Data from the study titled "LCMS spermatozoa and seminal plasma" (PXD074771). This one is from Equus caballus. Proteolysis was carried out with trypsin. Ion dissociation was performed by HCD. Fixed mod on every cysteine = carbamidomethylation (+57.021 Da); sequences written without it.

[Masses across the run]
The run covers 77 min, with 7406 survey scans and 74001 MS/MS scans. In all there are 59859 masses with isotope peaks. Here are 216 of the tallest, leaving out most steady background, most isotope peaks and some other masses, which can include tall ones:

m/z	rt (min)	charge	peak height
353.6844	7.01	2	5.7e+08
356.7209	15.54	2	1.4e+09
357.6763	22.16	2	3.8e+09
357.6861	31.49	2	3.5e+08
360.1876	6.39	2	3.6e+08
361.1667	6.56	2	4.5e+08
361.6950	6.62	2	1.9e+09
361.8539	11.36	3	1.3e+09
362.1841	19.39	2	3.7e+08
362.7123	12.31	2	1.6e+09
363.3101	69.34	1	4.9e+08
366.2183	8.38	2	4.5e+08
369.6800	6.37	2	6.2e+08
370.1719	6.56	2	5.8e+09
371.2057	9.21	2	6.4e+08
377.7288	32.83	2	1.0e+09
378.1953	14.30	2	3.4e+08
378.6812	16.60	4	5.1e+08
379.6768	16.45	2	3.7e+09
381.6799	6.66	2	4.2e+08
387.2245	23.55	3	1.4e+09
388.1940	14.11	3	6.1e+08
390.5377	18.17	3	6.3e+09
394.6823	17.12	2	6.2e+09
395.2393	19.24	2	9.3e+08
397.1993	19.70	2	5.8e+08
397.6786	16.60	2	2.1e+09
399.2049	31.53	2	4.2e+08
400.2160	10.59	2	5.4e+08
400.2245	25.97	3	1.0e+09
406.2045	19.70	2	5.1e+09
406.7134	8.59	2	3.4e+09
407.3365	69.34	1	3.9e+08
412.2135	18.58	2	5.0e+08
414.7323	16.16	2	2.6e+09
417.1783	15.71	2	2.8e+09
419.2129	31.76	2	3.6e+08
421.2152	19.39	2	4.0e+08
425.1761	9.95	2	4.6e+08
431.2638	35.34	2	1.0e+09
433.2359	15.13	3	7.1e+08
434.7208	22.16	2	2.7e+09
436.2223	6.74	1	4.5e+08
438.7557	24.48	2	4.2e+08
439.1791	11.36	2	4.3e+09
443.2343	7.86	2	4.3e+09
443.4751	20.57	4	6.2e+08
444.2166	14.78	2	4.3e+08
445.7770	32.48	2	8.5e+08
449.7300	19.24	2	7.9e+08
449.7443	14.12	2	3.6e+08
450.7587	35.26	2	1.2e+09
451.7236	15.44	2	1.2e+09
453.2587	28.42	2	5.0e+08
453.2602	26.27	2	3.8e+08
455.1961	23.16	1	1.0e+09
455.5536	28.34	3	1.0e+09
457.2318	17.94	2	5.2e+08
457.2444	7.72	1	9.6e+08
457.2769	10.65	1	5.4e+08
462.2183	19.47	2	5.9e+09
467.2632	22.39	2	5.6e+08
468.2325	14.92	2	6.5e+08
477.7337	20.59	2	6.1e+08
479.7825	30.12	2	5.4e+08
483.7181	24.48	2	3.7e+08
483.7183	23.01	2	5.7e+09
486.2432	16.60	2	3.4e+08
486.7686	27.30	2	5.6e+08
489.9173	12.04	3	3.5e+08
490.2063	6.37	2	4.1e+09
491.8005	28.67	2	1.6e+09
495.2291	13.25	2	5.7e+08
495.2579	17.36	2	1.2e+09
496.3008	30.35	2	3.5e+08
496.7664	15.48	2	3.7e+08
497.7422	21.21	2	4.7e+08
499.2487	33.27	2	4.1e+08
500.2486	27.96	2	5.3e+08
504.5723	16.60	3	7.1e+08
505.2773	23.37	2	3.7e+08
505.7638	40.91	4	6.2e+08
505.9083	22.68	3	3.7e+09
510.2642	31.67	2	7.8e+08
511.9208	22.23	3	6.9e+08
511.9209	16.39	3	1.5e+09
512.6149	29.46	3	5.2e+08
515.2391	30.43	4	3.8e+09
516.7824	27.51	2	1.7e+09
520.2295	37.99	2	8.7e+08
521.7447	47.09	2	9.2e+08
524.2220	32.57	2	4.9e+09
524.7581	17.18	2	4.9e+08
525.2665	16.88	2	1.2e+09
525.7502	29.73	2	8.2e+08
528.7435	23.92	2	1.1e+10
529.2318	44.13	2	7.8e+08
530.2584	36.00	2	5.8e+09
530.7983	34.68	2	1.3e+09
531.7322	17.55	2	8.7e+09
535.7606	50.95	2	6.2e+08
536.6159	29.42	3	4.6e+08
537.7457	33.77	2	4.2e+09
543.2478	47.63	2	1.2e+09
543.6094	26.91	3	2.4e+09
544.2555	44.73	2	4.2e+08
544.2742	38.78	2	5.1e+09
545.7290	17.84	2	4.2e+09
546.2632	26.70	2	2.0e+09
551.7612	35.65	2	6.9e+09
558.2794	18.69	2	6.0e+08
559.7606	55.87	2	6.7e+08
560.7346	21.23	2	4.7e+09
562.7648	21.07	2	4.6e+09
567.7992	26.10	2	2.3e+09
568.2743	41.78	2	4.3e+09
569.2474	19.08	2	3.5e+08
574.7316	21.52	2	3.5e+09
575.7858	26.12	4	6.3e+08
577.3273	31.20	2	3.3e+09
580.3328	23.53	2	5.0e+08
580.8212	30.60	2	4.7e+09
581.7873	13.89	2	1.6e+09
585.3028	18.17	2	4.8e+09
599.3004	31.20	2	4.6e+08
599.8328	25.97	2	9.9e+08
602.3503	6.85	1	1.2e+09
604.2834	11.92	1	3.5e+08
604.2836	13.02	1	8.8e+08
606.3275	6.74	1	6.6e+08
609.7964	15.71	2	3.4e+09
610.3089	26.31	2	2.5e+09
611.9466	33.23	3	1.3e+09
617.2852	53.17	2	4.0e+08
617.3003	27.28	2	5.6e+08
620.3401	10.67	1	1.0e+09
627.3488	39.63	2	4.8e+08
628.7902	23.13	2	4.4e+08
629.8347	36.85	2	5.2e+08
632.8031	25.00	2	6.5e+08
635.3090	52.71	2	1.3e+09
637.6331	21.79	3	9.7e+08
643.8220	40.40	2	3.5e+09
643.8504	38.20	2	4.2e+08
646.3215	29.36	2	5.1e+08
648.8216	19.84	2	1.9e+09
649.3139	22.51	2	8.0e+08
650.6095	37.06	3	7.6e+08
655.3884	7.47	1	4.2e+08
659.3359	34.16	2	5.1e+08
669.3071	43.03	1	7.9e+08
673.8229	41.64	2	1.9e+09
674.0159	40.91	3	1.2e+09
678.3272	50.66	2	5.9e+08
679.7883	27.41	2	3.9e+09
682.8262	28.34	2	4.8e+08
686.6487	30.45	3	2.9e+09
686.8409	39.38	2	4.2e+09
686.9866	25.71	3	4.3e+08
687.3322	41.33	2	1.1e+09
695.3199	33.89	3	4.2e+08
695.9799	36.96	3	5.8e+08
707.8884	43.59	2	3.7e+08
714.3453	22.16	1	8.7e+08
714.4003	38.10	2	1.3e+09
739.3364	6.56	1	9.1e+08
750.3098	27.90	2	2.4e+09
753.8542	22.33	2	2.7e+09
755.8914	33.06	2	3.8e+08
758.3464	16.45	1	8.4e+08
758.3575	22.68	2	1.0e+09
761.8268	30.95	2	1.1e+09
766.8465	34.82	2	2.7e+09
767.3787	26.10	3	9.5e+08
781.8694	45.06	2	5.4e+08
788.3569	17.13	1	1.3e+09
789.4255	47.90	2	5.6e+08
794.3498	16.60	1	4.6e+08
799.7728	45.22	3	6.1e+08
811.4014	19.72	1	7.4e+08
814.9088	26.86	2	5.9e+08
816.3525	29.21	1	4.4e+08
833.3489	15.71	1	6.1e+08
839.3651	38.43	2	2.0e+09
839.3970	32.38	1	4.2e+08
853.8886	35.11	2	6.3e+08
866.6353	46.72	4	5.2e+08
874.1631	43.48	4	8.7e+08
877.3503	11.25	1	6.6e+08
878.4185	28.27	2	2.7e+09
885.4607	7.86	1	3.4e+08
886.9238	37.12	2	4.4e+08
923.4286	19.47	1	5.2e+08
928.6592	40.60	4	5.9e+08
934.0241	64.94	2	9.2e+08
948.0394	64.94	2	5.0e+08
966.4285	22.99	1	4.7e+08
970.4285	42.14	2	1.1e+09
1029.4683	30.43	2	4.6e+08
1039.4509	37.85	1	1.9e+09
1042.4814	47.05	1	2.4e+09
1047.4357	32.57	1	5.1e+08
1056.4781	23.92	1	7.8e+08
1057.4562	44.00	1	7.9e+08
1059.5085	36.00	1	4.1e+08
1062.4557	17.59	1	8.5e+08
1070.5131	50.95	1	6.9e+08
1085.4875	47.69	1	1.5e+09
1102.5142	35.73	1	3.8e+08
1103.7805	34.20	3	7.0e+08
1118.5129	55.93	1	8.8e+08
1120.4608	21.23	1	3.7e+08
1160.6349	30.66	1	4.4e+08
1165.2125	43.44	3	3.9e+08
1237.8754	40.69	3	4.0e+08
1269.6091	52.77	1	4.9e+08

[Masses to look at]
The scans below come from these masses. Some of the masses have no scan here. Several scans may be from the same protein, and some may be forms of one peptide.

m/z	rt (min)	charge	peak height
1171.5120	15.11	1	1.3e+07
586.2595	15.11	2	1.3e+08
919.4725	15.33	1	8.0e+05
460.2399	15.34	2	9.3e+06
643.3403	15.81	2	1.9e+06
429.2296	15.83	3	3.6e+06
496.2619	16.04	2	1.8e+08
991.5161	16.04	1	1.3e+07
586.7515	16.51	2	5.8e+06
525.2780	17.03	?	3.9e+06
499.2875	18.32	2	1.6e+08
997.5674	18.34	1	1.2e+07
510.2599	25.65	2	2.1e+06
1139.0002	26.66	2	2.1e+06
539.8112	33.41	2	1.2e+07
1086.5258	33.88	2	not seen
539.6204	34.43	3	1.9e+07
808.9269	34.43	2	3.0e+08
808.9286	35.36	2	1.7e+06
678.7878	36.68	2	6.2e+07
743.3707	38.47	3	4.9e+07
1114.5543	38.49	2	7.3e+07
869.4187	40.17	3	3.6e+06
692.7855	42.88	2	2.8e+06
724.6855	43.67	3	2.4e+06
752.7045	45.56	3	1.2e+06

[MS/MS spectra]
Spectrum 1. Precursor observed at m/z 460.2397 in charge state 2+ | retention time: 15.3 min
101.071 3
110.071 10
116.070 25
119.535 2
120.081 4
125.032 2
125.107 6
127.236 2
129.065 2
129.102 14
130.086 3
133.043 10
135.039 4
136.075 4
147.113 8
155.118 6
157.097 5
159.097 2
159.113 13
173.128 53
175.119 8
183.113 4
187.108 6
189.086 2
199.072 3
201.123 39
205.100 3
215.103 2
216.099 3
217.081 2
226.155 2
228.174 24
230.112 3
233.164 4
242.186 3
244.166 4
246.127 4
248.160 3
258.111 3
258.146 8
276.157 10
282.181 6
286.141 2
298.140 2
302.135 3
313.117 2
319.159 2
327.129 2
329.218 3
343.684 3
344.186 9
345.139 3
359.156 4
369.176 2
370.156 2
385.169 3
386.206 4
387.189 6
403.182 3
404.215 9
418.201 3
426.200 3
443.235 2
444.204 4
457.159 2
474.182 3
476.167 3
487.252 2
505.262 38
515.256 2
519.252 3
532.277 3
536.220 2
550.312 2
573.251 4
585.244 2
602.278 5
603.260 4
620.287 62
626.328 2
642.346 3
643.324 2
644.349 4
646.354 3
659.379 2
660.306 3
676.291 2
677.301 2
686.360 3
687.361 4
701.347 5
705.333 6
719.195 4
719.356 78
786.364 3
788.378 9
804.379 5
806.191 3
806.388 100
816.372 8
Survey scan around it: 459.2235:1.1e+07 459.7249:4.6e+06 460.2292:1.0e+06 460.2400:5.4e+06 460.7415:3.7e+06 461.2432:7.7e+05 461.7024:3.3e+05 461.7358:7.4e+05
Peak assignments: 101.071 = imm Q | 129.102 = y1-H2O | 130.086 = y1-NH3 | 147.113 = y1 | 159.113 = int SV-CO | 173.128 = a2 | 183.113 = b2-H2O | 187.108 = int SV | 189.086 = int DT-CO | 199.072 = int DT-H2O | 201.123 = b2 | 215.103 = int VD | 217.081 = int DT | 230.112 = int TQ | 258.111 = int QE | 258.146 = y2-H2O | 276.157 = y2 | 282.181 = b3-H2O | 302.135 = y5-NH3^2 | 327.129 = int DTQ-H2O | 345.139 = int DTQ | 359.156 = int TQE | 386.206 = y3-H2O | 387.189 = y3-NH3 | 403.182 = int SVDT | 404.215 = y3 | 474.182 = int DTQE | 487.252 = y4-H2O | 505.262 = y4 | 602.278 = y5-H2O | 603.260 = y5-NH3 | 620.287 = y5 | 701.347 = y6-H2O | 719.356 = y6 | 788.378 = y7-H2O | 806.388 = y7
Candidate sequences:
1. LSVDTQEK	99%
From: Polymeric immunoglobulin receptor (PIGR, A0A9L0T780)

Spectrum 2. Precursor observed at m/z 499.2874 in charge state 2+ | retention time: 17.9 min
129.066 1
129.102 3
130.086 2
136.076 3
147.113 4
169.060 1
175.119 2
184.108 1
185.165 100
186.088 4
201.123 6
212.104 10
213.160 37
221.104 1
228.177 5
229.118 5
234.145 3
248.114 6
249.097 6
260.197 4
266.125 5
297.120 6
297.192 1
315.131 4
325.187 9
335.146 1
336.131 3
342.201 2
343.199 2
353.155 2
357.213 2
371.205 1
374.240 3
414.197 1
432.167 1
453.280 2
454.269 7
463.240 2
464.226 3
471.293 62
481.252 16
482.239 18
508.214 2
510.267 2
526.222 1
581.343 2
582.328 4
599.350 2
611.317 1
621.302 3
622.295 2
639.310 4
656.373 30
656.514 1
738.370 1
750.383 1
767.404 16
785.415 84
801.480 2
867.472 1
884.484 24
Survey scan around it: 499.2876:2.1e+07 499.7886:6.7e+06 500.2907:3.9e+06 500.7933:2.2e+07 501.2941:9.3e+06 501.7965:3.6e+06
Peak assignments: 129.102 = y1-H2O | 130.086 = y1-NH3 | 147.113 = y1 | 184.108 = int PN-CO | 185.165 = a2 | 186.088 = int GQ | 201.123 = int VE-CO | 212.104 = int PN | 213.160 = b2 | 229.118 = int VE | 260.197 = y2 | 297.120 = int EGQ-H2O | 315.131 = int EGQ | 325.187 = int PNL | 342.201 = b3 | 357.213 = y3-NH3 | 374.240 = y3 | 414.197 = int VEGQ | 453.280 = y4-H2O | 454.269 = y4-NH3 | 471.293 = y4 | 582.328 = y5-NH3 | 599.350 = y5 | 656.373 = y6 | 767.404 = y7-H2O | 785.415 = y7 | 884.484 = y8
Candidate sequences:
1. IVEGQPNLK	99%
From: Polymeric immunoglobulin receptor (PIGR, A0A9L0T780)

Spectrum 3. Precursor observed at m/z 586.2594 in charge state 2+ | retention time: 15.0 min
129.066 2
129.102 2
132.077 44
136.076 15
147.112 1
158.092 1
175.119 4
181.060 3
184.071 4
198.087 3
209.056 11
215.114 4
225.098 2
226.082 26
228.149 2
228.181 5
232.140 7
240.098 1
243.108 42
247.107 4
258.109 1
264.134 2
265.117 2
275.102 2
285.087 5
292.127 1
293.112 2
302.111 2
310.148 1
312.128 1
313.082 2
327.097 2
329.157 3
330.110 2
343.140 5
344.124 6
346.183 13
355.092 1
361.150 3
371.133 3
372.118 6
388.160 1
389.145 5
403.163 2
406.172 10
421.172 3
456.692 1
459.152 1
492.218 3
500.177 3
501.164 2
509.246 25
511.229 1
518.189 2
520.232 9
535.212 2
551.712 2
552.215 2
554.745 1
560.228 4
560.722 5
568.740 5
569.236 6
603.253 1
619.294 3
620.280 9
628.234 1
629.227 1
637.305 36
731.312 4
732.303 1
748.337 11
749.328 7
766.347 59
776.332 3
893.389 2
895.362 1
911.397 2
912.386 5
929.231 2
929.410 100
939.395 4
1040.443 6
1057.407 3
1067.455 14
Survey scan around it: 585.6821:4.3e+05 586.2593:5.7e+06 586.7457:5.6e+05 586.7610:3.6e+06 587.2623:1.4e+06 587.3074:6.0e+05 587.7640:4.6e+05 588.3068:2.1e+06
Peak assignments: 136.076 = imm Y | 158.092 = y1-NH3 | 175.119 = y1 | 215.114 = a2 | 225.098 = b2-H2O | 226.082 = b2-NH3 | 232.140 = y2 | 240.098 = int EQ-H2O | 243.108 = b2 | 258.109 = int EQ | 264.134 = int QY-CO | 265.117 = int YE-CO | 275.102 = int YE-H2O | 292.127 = int QY | 293.112 = int YE | 329.157 = y3-NH3 | 346.183 = y3 | 388.160 = b3-H2O | 389.145 = b3-NH3 | 403.163 = int QYE-H2O | 406.172 = b3 | 421.172 = int QYE | 456.692 = y7-NH3^2 | 492.218 = y4-NH3 | 509.246 = y4 | 518.189 = b4-NH3 | 520.232 = y8-H2O^2 | 535.212 = b4 | 620.280 = y5-NH3 | 637.305 = y5 | 748.337 = y6-H2O | 749.328 = y6-NH3 | 766.347 = y6 | 911.397 = y7-H2O | 912.386 = y7-NH3 | 929.410 = y7 | 1040.443 = y8-NH3
Candidate sequences:
1. NQYEQYNGR	99%
From: Polymeric immunoglobulin receptor (PIGR, A0A9L0T780)

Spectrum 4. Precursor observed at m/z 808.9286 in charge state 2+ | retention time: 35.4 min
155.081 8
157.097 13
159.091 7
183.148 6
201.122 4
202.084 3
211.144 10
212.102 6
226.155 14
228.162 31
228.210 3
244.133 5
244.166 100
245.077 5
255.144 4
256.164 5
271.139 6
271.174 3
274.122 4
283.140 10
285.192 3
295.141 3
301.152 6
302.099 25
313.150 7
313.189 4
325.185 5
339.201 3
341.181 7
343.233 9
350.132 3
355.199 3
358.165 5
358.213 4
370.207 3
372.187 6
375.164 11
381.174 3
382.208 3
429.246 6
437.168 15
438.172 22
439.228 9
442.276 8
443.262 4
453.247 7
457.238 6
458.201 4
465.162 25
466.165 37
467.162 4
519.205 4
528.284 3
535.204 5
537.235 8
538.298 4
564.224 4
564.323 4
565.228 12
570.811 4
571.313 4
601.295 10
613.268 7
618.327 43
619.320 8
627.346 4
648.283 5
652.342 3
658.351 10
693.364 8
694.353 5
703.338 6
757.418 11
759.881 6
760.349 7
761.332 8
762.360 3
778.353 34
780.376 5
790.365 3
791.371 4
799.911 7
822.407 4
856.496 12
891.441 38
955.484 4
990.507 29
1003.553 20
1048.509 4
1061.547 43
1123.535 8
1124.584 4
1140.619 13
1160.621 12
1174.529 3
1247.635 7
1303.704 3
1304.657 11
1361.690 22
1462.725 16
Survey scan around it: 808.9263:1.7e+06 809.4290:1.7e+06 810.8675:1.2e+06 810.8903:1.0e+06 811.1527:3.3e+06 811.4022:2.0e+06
Peak assignments: 157.097 = b2 | 202.084 = int GGS | 212.102 = int NP | 226.155 = y2-H2O | 244.166 = y2 | 256.164 = b3 | 274.122 = int LC | 285.192 = a4 | 301.152 = int VGGS | 313.189 = b4 | 341.181 = y3-NH3 | 358.213 = y3 | 370.207 = b5 | 375.164 = int PYN | 429.246 = a6 | 439.228 = b6-H2O | 457.238 = b6 | 538.298 = b7-H2O | 601.295 = y5-NH3 | 618.327 = y5 | 627.346 = b8 | 761.332 = y6-NH3 | 778.353 = y6 | 799.911 = precursor-H2O^2 | 891.441 = y7 | 990.507 = y8 | 1061.547 = y9 | 1160.621 = y10 | 1247.635 = y11 | 1304.657 = y12 | 1361.690 = y13
Candidate sequences:
1. GVVGGSVAVLCPYNPK	99%
From: Polymeric immunoglobulin receptor (PIGR, A0A9L0T780)

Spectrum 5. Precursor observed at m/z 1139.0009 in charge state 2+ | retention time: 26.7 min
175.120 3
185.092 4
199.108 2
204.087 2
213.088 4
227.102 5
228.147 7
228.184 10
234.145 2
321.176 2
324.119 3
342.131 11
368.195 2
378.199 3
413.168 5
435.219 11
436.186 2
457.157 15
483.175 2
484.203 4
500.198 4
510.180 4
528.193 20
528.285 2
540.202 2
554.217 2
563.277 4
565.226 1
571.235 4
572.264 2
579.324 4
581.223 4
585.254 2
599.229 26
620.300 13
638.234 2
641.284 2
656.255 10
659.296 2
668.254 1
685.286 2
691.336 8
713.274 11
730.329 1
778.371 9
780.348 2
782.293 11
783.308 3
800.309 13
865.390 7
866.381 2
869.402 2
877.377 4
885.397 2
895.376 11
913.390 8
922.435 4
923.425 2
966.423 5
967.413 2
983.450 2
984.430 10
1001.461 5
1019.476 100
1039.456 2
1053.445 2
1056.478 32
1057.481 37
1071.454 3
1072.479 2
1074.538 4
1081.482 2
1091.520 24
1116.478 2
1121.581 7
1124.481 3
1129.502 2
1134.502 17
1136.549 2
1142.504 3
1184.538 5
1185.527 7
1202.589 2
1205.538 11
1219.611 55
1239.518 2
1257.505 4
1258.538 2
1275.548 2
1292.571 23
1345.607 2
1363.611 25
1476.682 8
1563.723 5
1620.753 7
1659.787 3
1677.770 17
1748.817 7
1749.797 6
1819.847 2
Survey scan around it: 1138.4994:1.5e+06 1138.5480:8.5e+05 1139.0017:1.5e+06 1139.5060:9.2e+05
Peak assignments: 185.092 = a2 | 199.108 = int PE-CO | 213.088 = b2 | 227.102 = int PE | 234.145 = y2 | 321.176 = y3 | 324.119 = b3-H2O | 342.131 = b3 | 378.199 = y4 | 413.168 = int PEDA | 435.219 = y5 | 457.157 = b4 | 484.203 = int PEDAA | 500.198 = a5 | 510.180 = b5-H2O | 528.193 = b5 | 563.277 = y6 | 571.235 = a6 | 581.223 = b6-H2O | 599.229 = b6 | 620.300 = y7 | 638.234 = b7-H2O | 656.255 = b7 | 691.336 = y8 | 713.274 = b8 | 730.329 = y17-NH3^2 | 778.371 = y9 | 782.293 = b9-H2O | 800.309 = b9 | 865.390 = y10 | 866.381 = y21-NH3^2 | 885.397 = a10 | 895.376 = b10-H2O | 913.390 = b10 | 922.435 = y11 | 966.423 = b11-H2O | 984.430 = b11 | 1001.461 = y12-H2O | 1019.476 = y12 | 1053.445 = b12-H2O | 1071.454 = b12 | 1072.479 = y25-NH3^2 | 1116.478 = y13-H2O | 1124.481 = b13-H2O | 1129.502 = precursor-H2O^2 | 1134.502 = y13 | 1142.504 = b13 | 1205.538 = y14 | 1239.518 = b14-H2O | 1257.505 = b14 | 1275.548 = y15-NH3 | 1292.571 = y15 | 1345.607 = y16-H2O | 1363.611 = y16 | 1476.682 = y17 | 1563.723 = y18 | 1620.753 = y19 | 1677.770 = y20 | 1748.817 = y21 | 1819.847 = y22
Candidate sequences:
1. DPEDAAGGSIASADPGSSAGQGGSSK picked at isotope +1	99%
From: Polymeric immunoglobulin receptor (PIGR, A0A9L0T780)

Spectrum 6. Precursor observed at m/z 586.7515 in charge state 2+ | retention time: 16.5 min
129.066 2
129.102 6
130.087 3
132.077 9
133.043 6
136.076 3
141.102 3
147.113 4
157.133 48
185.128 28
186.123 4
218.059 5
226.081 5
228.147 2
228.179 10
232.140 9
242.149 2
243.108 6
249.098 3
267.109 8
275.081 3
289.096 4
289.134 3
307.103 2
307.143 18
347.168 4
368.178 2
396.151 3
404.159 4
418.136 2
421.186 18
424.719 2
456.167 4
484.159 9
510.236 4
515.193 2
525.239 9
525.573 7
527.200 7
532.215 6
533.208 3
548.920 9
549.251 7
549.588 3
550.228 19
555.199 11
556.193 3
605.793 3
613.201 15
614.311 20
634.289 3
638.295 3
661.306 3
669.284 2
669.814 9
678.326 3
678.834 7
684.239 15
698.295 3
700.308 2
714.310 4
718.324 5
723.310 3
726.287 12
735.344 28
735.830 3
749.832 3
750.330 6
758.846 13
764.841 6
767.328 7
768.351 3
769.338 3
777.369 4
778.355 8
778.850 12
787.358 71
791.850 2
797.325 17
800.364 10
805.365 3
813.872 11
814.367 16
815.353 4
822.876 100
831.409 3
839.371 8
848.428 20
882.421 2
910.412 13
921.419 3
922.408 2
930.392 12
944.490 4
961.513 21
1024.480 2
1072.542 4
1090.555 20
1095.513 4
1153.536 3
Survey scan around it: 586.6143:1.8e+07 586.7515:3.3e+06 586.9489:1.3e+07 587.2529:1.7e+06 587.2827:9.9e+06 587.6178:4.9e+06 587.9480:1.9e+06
Against scan 3, the neutral mass is about 0.98 Da heavier. The peaks in common include that scan's b2 and y2. Moved by the same mass: scan 3's y3 to 347.168, y4 to 510.236, y5 to 638.295, y6 to 767.328, y7 to 930.392.
Peak assignments: 136.076 = imm Y | 226.081 = b2-NH3 | 232.140 = y2 | 243.108 = b2 | 347.168 = y3 | 510.236 = y4 | 638.295 = y5 | 767.328 = y6 | 930.392 = y7
Candidate sequences:
1. NQYEQYN[+0.9840]GR	75%
2. something unlisted	25%
From: Polymeric immunoglobulin receptor (PIGR, A0A9L0T780), if the peptide is right

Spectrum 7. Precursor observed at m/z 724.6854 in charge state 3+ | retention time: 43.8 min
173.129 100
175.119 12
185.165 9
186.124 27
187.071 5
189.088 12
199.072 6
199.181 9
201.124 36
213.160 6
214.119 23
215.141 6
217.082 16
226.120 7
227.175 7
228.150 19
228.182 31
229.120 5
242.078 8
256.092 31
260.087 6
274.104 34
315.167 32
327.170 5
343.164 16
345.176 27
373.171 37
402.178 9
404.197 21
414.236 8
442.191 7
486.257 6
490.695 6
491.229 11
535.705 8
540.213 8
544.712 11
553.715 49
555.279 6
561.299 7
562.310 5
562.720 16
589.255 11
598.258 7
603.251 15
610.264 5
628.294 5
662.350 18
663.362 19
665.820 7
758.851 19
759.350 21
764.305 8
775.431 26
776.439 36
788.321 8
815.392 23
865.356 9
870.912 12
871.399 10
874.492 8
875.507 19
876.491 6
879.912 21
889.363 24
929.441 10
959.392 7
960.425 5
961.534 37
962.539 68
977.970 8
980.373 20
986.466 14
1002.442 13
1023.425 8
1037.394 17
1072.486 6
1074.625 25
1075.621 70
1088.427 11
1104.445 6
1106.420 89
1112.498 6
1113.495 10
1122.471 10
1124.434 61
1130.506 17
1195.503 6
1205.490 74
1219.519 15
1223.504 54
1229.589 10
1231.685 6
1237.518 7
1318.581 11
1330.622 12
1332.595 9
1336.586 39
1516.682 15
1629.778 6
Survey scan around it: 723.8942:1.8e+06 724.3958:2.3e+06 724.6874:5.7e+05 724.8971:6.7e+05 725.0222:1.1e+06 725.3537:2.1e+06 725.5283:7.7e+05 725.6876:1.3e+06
Peak assignments: 173.129 = a2 | 201.124 = b2 | 315.167 = b3 | 343.164 = int NVE | 404.197 = y3 | 414.236 = b4 | 491.229 = y4 | 628.294 = y5 | 665.820 = y11^2 | 758.851 = y13^2 | 759.350 = y13^2 iso1 | 788.321 = y6 | 815.392 = y14^2 | 870.912 = y15-H2O^2 | 871.399 = y15-NH3^2 | 879.912 = y15^2 | 889.363 = y7 | 929.441 = y16^2 | 977.970 = y17-NH3^2 | 986.466 = y17^2 | 1002.442 = y8 | 1112.498 = y9-H2O | 1113.495 = y9-NH3 | 1130.506 = y9 | 1229.589 = y10 | 1330.622 = y11 | 1516.682 = y13 | 1629.778 = y14
Candidate sequences:
1. TVNVELGETVQLTCHSPCK	99%
From: Polymeric immunoglobulin receptor (PIGR, A0A9L0T780)
Probable co-eluting peptide: DTGVISVLTTGLDR, charge 2, m/z 723.89; its peaks: 175.119 = y1 | 217.082 = b2 | 274.104 = b3 | 373.171 = b4 | 486.257 = b5 | 561.299 = y5 | 662.350 = y6 | 775.431 = y7 | 961.534 = y9

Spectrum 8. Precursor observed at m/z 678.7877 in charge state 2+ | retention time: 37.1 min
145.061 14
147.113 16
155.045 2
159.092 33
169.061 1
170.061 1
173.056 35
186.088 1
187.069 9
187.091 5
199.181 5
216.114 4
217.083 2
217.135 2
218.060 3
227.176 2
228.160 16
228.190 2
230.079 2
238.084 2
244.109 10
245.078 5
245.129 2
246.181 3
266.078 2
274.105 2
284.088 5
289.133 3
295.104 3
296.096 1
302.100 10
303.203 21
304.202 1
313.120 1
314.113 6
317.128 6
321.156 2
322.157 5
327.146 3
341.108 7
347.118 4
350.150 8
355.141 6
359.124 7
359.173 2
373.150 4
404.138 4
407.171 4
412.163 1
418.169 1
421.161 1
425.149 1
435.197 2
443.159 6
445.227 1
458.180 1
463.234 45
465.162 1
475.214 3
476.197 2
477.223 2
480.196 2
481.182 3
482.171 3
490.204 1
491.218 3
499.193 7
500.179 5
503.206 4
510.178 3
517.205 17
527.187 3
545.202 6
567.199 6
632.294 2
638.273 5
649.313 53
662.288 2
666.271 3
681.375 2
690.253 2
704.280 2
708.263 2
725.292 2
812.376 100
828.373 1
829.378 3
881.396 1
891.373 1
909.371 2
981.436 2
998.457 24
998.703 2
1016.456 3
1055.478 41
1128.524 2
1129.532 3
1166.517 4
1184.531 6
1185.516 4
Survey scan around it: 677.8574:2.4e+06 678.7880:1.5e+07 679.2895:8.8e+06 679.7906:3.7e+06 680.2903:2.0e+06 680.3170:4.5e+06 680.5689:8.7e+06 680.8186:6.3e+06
Peak assignments: 145.061 = a2 | 147.113 = y1 | 155.045 = b2-H2O | 159.092 = imm W | 173.056 = b2 | 216.114 = int GW-CO | 217.083 = int DE-CO | 218.060 = int CG | 244.109 = int GW | 245.078 = int DE | 246.181 = y2 | 274.105 = a3 | 284.088 = b3-H2O | 302.100 = b3 | 303.203 = y3 | 317.128 = int CGV | 322.157 = int WY-CO | 341.108 = b4-H2O | 347.118 = int WC | 350.150 = int WY | 355.141 = int EGW-H2O | 359.124 = b4 | 373.150 = int EGW | 404.138 = int WCG | 407.171 = int GWY | 463.234 = y4 | 491.218 = y7-NH3^2 | 503.206 = int WCGV | 510.178 = int YWC | 517.205 = a5 | 527.187 = b5-H2O | 545.202 = b5 | 567.199 = int YWCG | 649.313 = y5 | 690.253 = b6-H2O | 708.263 = b6 | 812.376 = y6 | 981.436 = y7-NH3 | 998.457 = y7 | 1055.478 = y8 | 1166.517 = y9-H2O | 1184.531 = y9
Candidate sequences:
1. GDEGWYWCGVK	99%
From: Polymeric immunoglobulin receptor (PIGR, A0A9L0T780)

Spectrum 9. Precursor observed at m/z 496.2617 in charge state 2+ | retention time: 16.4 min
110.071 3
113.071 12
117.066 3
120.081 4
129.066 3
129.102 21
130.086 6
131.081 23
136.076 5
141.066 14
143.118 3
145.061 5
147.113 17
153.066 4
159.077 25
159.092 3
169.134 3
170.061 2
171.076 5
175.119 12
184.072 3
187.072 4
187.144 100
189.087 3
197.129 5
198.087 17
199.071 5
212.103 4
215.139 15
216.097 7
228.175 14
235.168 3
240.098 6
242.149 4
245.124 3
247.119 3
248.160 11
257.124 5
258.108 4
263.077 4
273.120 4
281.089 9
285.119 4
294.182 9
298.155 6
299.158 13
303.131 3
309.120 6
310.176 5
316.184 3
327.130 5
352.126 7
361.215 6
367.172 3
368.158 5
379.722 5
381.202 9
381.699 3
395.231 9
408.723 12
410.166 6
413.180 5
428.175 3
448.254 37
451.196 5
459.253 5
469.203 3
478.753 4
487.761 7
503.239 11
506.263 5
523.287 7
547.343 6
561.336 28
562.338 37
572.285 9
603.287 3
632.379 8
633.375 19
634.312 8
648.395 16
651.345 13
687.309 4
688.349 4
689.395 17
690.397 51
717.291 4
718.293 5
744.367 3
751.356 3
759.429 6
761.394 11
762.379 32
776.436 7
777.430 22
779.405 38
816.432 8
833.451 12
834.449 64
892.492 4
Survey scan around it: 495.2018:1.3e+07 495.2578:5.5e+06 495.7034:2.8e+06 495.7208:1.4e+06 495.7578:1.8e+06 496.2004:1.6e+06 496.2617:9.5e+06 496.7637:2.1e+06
Peak assignments: 131.081 = a2 | 141.066 = b2-H2O | 159.077 = b2 | 175.119 = y1 | 198.087 = b3-H2O | 216.097 = b3 | 242.149 = int GAL | 273.120 = int GSGA | 285.119 = b4-H2O | 303.131 = b4 | 361.215 = y3 | 413.180 = b6-H2O | 448.254 = y4 | 561.336 = y5 | 632.379 = y6 | 689.395 = y7 | 776.436 = y8 | 816.432 = y9-NH3 | 833.451 = y9
Candidate sequences:
1. GTGSGALSSVR	99%
From: Polymeric immunoglobulin receptor (PIGR, A0A9L0T780)

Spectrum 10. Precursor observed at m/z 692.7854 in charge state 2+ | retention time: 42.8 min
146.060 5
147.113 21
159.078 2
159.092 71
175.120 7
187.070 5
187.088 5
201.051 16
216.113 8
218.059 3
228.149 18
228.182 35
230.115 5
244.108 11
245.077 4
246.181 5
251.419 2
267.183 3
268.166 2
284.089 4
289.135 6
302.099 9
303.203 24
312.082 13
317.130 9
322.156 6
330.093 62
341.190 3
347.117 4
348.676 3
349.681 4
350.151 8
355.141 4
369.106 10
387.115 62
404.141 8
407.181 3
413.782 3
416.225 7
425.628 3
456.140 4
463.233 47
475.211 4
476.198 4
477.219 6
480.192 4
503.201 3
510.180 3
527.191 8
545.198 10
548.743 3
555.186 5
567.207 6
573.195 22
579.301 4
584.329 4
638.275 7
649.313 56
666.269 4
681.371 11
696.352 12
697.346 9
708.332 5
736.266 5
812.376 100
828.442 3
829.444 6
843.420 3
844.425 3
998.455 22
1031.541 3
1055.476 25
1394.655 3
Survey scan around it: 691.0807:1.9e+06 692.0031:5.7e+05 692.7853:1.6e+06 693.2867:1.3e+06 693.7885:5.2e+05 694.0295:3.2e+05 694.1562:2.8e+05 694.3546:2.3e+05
Compared with scan 8, this peptide measures about 28.00 Da heavier. Recurring here: that scan's y1, y2, y3, y4, y5, y6, y7 and y8. Moved by the same mass: scan 8's b2 to 201.051, b3 to 330.093, b4 to 387.115, b5 to 573.195.
Peak assignments: 147.113 = y1 | 159.078 = int EG-CO | 159.092 = imm W | 187.070 = int EG | 201.051 = b2 | 216.113 = int GW-CO | 218.059 = int CG | 244.108 = int GW | 245.077 = int DE | 246.181 = y2 | 302.099 = a3 | 303.203 = y3 | 312.082 = b3-H2O | 317.130 = int CGV | 322.156 = int WY-CO | 330.093 = b3 | 347.117 = int WC | 350.151 = int WY | 369.106 = b4-H2O | 387.115 = b4 | 404.141 = int WCG | 463.233 = y4 | 510.180 = int YWC | 545.198 = a5 | 555.186 = b5-H2O | 573.195 = b5 | 649.313 = y5 | 812.376 = y6 | 998.455 = y7 | 1055.476 = y8
Candidate sequences:
1. [+27.9949]-GDEGWYWCGVK	85%
2. something unlisted	15%
From: Polymeric immunoglobulin receptor (PIGR, A0A9L0T780)

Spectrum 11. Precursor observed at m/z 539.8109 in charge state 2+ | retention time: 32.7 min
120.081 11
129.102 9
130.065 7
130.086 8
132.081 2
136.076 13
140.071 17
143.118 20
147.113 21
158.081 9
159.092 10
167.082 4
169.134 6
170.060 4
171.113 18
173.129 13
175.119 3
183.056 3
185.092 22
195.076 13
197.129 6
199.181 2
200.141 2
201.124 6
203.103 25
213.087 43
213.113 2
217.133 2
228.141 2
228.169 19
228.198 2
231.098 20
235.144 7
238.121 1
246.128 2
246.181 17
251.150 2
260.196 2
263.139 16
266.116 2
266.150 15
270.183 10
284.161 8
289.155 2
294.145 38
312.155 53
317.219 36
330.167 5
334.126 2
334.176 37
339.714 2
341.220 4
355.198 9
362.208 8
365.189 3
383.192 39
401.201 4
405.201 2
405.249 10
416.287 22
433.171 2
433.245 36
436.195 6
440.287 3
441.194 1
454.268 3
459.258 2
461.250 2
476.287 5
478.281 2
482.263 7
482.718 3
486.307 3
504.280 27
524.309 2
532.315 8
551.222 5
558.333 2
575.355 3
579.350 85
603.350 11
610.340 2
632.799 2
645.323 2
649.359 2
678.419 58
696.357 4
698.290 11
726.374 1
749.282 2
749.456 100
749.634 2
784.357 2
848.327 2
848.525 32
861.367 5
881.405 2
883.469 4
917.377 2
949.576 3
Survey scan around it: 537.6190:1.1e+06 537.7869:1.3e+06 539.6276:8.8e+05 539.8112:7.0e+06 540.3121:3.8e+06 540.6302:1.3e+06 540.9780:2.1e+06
Peak assignments: 129.102 = y1-H2O | 130.086 = y1-NH3 | 136.076 = imm Y | 143.118 = int VA-CO | 147.113 = y1 | 171.113 = int VA | 173.129 = int TV-CO | 201.124 = int TV | 203.103 = a2 | 213.087 = b2-H2O | 228.169 = y2-H2O | 231.098 = b2 | 235.144 = int VY-CO | 246.181 = y2 | 263.139 = int VY | 270.183 = int VAV | 312.155 = b3-H2O | 317.219 = y3 | 330.167 = b3 | 334.176 = int AVY | 339.714 = y6^2 | 362.208 = int VYV | 383.192 = b4-H2O | 401.201 = b4 | 416.287 = y4 | 433.245 = int VAVY | 482.263 = b5-H2O | 579.350 = y5 | 645.323 = b6-H2O | 678.419 = y6 | 749.456 = y7 | 848.525 = y8 | 949.576 = y9
Candidate sequences:
1. ETVAVYVAVK	99%
From: Polymeric immunoglobulin receptor (PIGR, A0A9L0T780)

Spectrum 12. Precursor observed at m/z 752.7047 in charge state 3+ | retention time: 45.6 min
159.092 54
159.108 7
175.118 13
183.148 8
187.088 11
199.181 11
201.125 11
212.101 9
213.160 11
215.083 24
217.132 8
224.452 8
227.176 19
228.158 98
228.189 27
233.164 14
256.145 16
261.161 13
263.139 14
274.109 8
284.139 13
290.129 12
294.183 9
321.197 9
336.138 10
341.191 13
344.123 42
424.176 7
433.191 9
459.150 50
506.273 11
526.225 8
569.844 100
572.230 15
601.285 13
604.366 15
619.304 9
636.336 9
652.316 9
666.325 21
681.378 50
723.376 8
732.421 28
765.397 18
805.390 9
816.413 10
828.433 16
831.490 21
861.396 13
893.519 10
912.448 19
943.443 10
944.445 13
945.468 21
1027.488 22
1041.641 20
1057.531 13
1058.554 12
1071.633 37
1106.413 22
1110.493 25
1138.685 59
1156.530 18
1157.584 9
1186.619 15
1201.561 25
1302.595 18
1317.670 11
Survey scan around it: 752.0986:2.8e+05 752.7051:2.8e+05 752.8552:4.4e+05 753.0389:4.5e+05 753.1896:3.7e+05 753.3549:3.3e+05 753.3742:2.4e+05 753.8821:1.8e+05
Peak assignments: 159.092 = imm W | 187.088 = a1 | 215.083 = b1 | 344.123 = b2 | 459.150 = b3 | 569.844 = y11^2 | 572.230 = b4 | 604.366 = y6 | 732.421 = y7 | 831.490 = y8 | 1041.641 = y10 | 1138.685 = y11
Candidate sequences:
1. [+27.9949]-WEDIQNSGCPPLVQSTGLVK	40%
2. something unlisted	60%
From: Polymeric immunoglobulin receptor (PIGR, A0A9L0T780), if the peptide is right

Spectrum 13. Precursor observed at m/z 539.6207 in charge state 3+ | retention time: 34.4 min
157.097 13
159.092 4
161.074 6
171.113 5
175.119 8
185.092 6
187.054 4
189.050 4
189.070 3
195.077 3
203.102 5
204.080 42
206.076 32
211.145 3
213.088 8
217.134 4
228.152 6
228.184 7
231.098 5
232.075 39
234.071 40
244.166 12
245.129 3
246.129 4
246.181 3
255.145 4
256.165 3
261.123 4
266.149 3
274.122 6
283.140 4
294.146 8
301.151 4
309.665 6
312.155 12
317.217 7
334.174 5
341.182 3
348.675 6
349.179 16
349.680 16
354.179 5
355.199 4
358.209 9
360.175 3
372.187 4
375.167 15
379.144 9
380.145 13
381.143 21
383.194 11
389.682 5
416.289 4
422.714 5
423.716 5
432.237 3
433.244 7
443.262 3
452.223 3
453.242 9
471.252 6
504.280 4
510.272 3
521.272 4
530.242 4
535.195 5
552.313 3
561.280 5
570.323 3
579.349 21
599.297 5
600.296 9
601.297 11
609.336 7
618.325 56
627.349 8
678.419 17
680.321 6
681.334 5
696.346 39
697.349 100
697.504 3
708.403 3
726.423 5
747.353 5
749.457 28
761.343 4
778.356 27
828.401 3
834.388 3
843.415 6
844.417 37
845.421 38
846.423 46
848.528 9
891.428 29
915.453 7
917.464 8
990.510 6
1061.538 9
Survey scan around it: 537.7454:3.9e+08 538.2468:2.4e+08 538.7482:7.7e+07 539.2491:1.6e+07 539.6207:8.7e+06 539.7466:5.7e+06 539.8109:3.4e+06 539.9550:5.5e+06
The same neutral mass as scan 4, at another charge. Recurring here: scan 4's b8, y2, y3, y5, y6, y7, y8 and y9.
Peak assignments: 157.097 = b2 | 244.166 = y2 | 256.165 = b3 | 301.151 = y5-NH3^2 | 309.665 = y5^2 | 341.182 = y3-NH3 | 358.209 = y3 | 375.167 = int PYN | 389.682 = y6^2 | 521.272 = y4 | 535.195 = int CPYN | 601.297 = y5-NH3 | 609.336 = b8-H2O | 618.325 = y5 | 627.349 = b8 | 708.403 = b9-H2O | 726.423 = b9 | 778.356 = y6 | 891.428 = y7 | 990.510 = y8 | 1061.538 = y9
Candidate sequences:
1. GVVGGSVAVLCPYNPK	99%
From: Polymeric immunoglobulin receptor (PIGR, A0A9L0T780)
Probable co-eluting peptide: ETVAVYVAVK, charge 2, m/z 539.81; its peaks: 231.098 = b2 | 246.181 = y2 | 317.217 = y3 | 416.289 = y4 | 579.349 = y5 | 678.419 = y6 | 749.457 = y7 | 848.528 = y8

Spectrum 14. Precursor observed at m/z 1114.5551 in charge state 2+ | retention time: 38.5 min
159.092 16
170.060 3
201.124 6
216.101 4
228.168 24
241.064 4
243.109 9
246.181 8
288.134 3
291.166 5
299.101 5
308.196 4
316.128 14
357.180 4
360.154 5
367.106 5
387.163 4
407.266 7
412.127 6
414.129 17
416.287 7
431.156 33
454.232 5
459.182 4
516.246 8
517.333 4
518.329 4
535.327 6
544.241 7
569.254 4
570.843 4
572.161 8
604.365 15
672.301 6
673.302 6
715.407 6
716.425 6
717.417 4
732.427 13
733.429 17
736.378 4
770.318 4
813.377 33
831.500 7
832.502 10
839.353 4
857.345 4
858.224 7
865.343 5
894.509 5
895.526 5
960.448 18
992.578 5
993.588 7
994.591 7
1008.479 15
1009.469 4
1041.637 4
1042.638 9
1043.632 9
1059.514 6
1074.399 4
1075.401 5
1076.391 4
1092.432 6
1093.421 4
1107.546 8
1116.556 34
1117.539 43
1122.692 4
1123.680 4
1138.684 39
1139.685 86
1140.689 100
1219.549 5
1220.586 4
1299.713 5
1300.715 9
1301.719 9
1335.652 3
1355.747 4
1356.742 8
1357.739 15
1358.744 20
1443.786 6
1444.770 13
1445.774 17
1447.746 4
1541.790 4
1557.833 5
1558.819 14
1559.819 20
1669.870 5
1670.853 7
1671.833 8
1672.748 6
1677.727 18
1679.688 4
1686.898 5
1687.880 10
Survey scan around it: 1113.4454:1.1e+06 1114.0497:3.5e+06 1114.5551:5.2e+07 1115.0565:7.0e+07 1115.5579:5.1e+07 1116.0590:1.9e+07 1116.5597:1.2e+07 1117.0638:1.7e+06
Peak assignments: 159.092 = imm W | 246.181 = y2 | 288.134 = a2 | 316.128 = b2 | 416.287 = y4 | 431.156 = b3 | 516.246 = a4 | 517.333 = y5 | 544.241 = b4 | 604.365 = y6 | 672.301 = b5 | 715.407 = y7-NH3 | 732.427 = y7 | 831.500 = y8 | 1041.637 = y10 | 1138.684 = y11 | 1355.747 = y13
Candidate sequences:
1. WEDIQNSGCPPLVQSTGLVK	99%
From: Polymeric immunoglobulin receptor (PIGR, A0A9L0T780)

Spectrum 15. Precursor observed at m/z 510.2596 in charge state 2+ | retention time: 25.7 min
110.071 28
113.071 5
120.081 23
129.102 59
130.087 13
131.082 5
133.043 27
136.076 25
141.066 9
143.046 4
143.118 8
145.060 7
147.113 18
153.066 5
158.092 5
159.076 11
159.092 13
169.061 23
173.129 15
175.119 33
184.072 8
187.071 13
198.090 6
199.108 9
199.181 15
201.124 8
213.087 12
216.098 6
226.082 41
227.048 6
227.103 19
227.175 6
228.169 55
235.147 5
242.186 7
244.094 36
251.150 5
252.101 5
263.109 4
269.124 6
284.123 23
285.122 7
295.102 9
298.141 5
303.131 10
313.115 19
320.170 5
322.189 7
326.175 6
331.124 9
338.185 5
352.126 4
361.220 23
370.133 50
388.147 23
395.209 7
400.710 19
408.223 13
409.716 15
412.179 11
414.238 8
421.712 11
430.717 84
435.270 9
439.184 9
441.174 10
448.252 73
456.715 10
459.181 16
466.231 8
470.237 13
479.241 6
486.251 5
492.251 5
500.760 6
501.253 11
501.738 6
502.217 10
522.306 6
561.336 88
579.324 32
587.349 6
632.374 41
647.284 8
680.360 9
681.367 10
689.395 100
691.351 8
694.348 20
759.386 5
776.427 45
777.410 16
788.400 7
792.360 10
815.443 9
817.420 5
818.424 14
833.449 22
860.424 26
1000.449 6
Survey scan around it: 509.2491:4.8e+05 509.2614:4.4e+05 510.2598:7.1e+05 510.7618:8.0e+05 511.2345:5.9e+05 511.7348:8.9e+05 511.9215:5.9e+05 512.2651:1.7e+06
Compared with scan 9, this peptide measures about 28.00 Da heavier. Recurring here: that scan's y1, y3, y4, y5, y6, y7, y8 and y9. Shifted by that mass: scan 9's b2 to 187.071, b3 to 244.094, b4 to 331.124.
Peak assignments: 145.060 = int GS | 158.092 = y1-NH3 | 159.076 = a2 | 169.061 = b2-H2O | 173.129 = int LS-CO | 175.119 = y1 | 187.071 = b2 | 201.124 = int LS | 216.098 = a3 | 226.082 = b3-H2O | 244.094 = b3 | 303.131 = a4 | 313.115 = b4-H2O | 331.124 = b4 | 361.220 = y3 | 370.133 = b5-H2O | 388.147 = b5 | 408.223 = y9-H2O^2 | 441.174 = b6-H2O | 448.252 = y4 | 459.181 = b6 | 501.253 = precursor-H2O^2 | 561.336 = y5 | 632.374 = y6 | 689.395 = y7 | 776.427 = y8 | 815.443 = y9-H2O | 833.449 = y9
Candidate sequences:
1. [+27.9949]-GTGSGALSSVR	85%
2. something unlisted	15%
From: Polymeric immunoglobulin receptor (PIGR, A0A9L0T780)

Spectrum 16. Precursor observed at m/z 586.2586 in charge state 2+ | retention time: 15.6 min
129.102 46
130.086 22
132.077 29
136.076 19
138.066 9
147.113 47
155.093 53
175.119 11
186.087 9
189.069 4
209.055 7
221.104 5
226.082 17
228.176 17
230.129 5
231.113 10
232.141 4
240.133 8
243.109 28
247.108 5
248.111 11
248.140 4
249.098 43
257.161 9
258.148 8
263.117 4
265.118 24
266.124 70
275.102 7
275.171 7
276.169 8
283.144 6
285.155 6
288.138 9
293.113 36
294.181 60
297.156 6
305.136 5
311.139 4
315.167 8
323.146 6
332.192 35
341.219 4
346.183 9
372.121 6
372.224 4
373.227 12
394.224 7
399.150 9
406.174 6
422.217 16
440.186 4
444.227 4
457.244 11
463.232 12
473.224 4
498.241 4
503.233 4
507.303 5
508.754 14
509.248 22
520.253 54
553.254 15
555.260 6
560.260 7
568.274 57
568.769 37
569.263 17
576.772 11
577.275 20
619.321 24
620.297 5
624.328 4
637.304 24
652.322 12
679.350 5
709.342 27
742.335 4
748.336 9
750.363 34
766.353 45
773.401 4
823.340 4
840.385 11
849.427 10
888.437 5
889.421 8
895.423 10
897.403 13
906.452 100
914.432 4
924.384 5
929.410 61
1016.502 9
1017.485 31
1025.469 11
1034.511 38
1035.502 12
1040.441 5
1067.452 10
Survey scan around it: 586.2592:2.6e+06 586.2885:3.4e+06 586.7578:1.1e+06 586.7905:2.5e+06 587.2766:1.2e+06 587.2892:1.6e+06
Same precursor as scan 3. The peaks in common include that scan's b3, y1, y2, y3, y4, y5, y6 and y7.
Peak assignments: 136.076 = imm Y | 175.119 = y1 | 226.082 = b2-NH3 | 232.141 = y2 | 243.109 = b2 | 346.183 = y3 | 406.174 = b3 | 509.248 = y4 | 637.304 = y5 | 748.336 = y6-H2O | 766.353 = y6 | 929.410 = y7 | 1040.441 = y8-NH3
Candidate sequences:
1. NQYEQYNGR	99%
From: Polymeric immunoglobulin receptor (PIGR, A0A9L0T780)

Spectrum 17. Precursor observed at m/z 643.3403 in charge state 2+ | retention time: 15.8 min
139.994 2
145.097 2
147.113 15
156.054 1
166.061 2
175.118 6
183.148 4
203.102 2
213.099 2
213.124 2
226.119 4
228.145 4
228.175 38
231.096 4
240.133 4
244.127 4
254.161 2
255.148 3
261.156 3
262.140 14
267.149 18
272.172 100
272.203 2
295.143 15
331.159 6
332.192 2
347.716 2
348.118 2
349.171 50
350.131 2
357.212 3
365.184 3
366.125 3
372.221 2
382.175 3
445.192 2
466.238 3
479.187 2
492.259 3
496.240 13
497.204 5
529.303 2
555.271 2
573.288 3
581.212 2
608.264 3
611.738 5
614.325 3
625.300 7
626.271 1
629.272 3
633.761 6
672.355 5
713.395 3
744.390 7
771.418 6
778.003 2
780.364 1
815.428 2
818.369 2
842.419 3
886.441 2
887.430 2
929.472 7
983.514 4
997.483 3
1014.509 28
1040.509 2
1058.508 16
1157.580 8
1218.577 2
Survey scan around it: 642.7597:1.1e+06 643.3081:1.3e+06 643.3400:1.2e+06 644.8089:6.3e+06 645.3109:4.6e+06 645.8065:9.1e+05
Peak assignments: 175.118 = y1 | 254.161 = y2-H2O | 255.148 = y2-NH3 | 272.172 = y2 | 357.212 = b3 | 445.192 = int VESE | 555.271 = b5-H2O | 573.288 = b5 | 614.325 = y5 | 672.355 = b6 | 713.395 = y6 | 771.418 = b7 | 929.472 = y8 | 997.483 = b9-NH3 | 1014.509 = b9 | 1040.509 = y9-H2O | 1058.508 = y9 | 1157.580 = y10
Candidate sequences:
1. KVESEVVQDPR	99%
From: Polymeric immunoglobulin receptor (PIGR, A0A9L0T780)

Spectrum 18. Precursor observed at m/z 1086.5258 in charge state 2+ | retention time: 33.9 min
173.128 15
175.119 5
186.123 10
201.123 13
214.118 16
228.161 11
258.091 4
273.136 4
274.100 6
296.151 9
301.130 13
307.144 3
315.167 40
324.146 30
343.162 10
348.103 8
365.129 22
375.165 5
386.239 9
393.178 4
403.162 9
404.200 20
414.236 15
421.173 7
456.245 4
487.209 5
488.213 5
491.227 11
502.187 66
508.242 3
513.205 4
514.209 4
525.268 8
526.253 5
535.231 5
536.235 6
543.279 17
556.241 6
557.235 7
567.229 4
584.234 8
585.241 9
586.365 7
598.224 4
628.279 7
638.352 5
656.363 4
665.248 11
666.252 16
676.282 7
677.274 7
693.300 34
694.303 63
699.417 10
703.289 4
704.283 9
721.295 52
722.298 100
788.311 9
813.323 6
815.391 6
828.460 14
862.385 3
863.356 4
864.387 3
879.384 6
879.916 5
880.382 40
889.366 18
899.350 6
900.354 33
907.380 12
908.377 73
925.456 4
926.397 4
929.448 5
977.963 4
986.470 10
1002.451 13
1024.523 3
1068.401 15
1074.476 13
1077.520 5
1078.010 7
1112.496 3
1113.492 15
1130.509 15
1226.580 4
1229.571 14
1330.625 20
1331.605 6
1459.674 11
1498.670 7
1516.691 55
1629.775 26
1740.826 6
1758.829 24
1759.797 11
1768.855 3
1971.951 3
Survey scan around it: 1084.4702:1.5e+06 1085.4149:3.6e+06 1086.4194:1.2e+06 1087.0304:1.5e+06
Same neutral mass as scan 7, at another charge, but 10 min earlier. Recurring here: that scan's y10, y11, y13, y14, y14^2, y15^2, y16^2 and y17^2.
Peak assignments: 173.128 = a2 | 201.123 = b2 | 307.144 = y2 | 315.167 = b3 | 343.162 = int NVE | 386.239 = a4 | 404.200 = y3 | 414.236 = b4 | 456.245 = int NVEL | 491.227 = y4 | 525.268 = b5-H2O | 526.253 = b5-NH3 | 543.279 = b5 | 638.352 = b6-H2O | 656.363 = b6 | 788.311 = y6 | 815.391 = y14^2 | 879.916 = y15^2 | 889.366 = y7 | 925.456 = b9-H2O | 929.448 = y16^2 | 977.963 = y17-NH3^2 | 986.470 = y17^2 | 1002.451 = y8 | 1024.523 = b10-H2O | 1077.520 = precursor-H2O^2 | 1078.010 = precursor-NH3^2 | 1112.496 = y9-H2O | 1113.492 = y9-NH3 | 1130.509 = y9 | 1229.571 = y10 | 1330.625 = y11 | 1459.674 = y12 | 1498.670 = y13-H2O | 1516.691 = y13 | 1629.775 = y14 | 1758.829 = y15 | 1768.855 = b16
Candidate sequences:
1. TVNVELGETVQLTCHSPCK	99%
From: Polymeric immunoglobulin receptor (PIGR, A0A9L0T780)

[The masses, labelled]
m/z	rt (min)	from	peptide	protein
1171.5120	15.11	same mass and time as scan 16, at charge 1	NQYEQYNGR	PIGR
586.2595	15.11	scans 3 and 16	NQYEQYNGR	PIGR
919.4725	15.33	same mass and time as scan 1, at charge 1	LSVDTQEK	PIGR
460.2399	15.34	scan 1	LSVDTQEK	PIGR
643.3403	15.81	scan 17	KVESEVVQDPR	PIGR
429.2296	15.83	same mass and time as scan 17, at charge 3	KVESEVVQDPR	PIGR
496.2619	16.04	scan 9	GTGSGALSSVR	PIGR
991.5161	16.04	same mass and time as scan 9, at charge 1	GTGSGALSSVR	PIGR
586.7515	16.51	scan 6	NQYEQYN[+0.9840]GR (uncertain)	PIGR, if the peptide is right
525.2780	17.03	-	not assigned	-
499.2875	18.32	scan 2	IVEGQPNLK	PIGR
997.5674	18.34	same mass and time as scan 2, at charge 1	IVEGQPNLK	PIGR
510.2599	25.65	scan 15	[+27.9949]-GTGSGALSSVR	PIGR
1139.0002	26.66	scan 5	DPEDAAGGSIASADPGSSAGQGGSSK picked at isotope +1	PIGR
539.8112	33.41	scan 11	ETVAVYVAVK	PIGR
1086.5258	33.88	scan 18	TVNVELGETVQLTCHSPCK	PIGR
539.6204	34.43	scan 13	GVVGGSVAVLCPYNPK	PIGR
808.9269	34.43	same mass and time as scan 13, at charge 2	GVVGGSVAVLCPYNPK	PIGR
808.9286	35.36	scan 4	GVVGGSVAVLCPYNPK	PIGR
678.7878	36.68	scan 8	GDEGWYWCGVK	PIGR
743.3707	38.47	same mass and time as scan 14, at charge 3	WEDIQNSGCPPLVQSTGLVK	PIGR
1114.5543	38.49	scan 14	WEDIQNSGCPPLVQSTGLVK	PIGR
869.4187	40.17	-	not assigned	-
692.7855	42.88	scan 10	[+27.9949]-GDEGWYWCGVK	PIGR
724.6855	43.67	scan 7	TVNVELGETVQLTCHSPCK	PIGR
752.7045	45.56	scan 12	[+27.9949]-WEDIQNSGCPPLVQSTGLVK (only a guess)	PIGR, if the peptide is right

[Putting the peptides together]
- Scans 1, 2, 3, 4, 5, 7, 8, 9, 10, 11, 13, 14, 15, 16, 17 and 18: 11 peptides of Polymeric immunoglobulin receptor (PIGR, A0A9L0T780). These scans cover residues 460-475, 486-514, 559-567, 571-589, 639-649, 656-665, 668-678 and 692-736 of its 862 residues. Scans 6 and 12 may belong here too.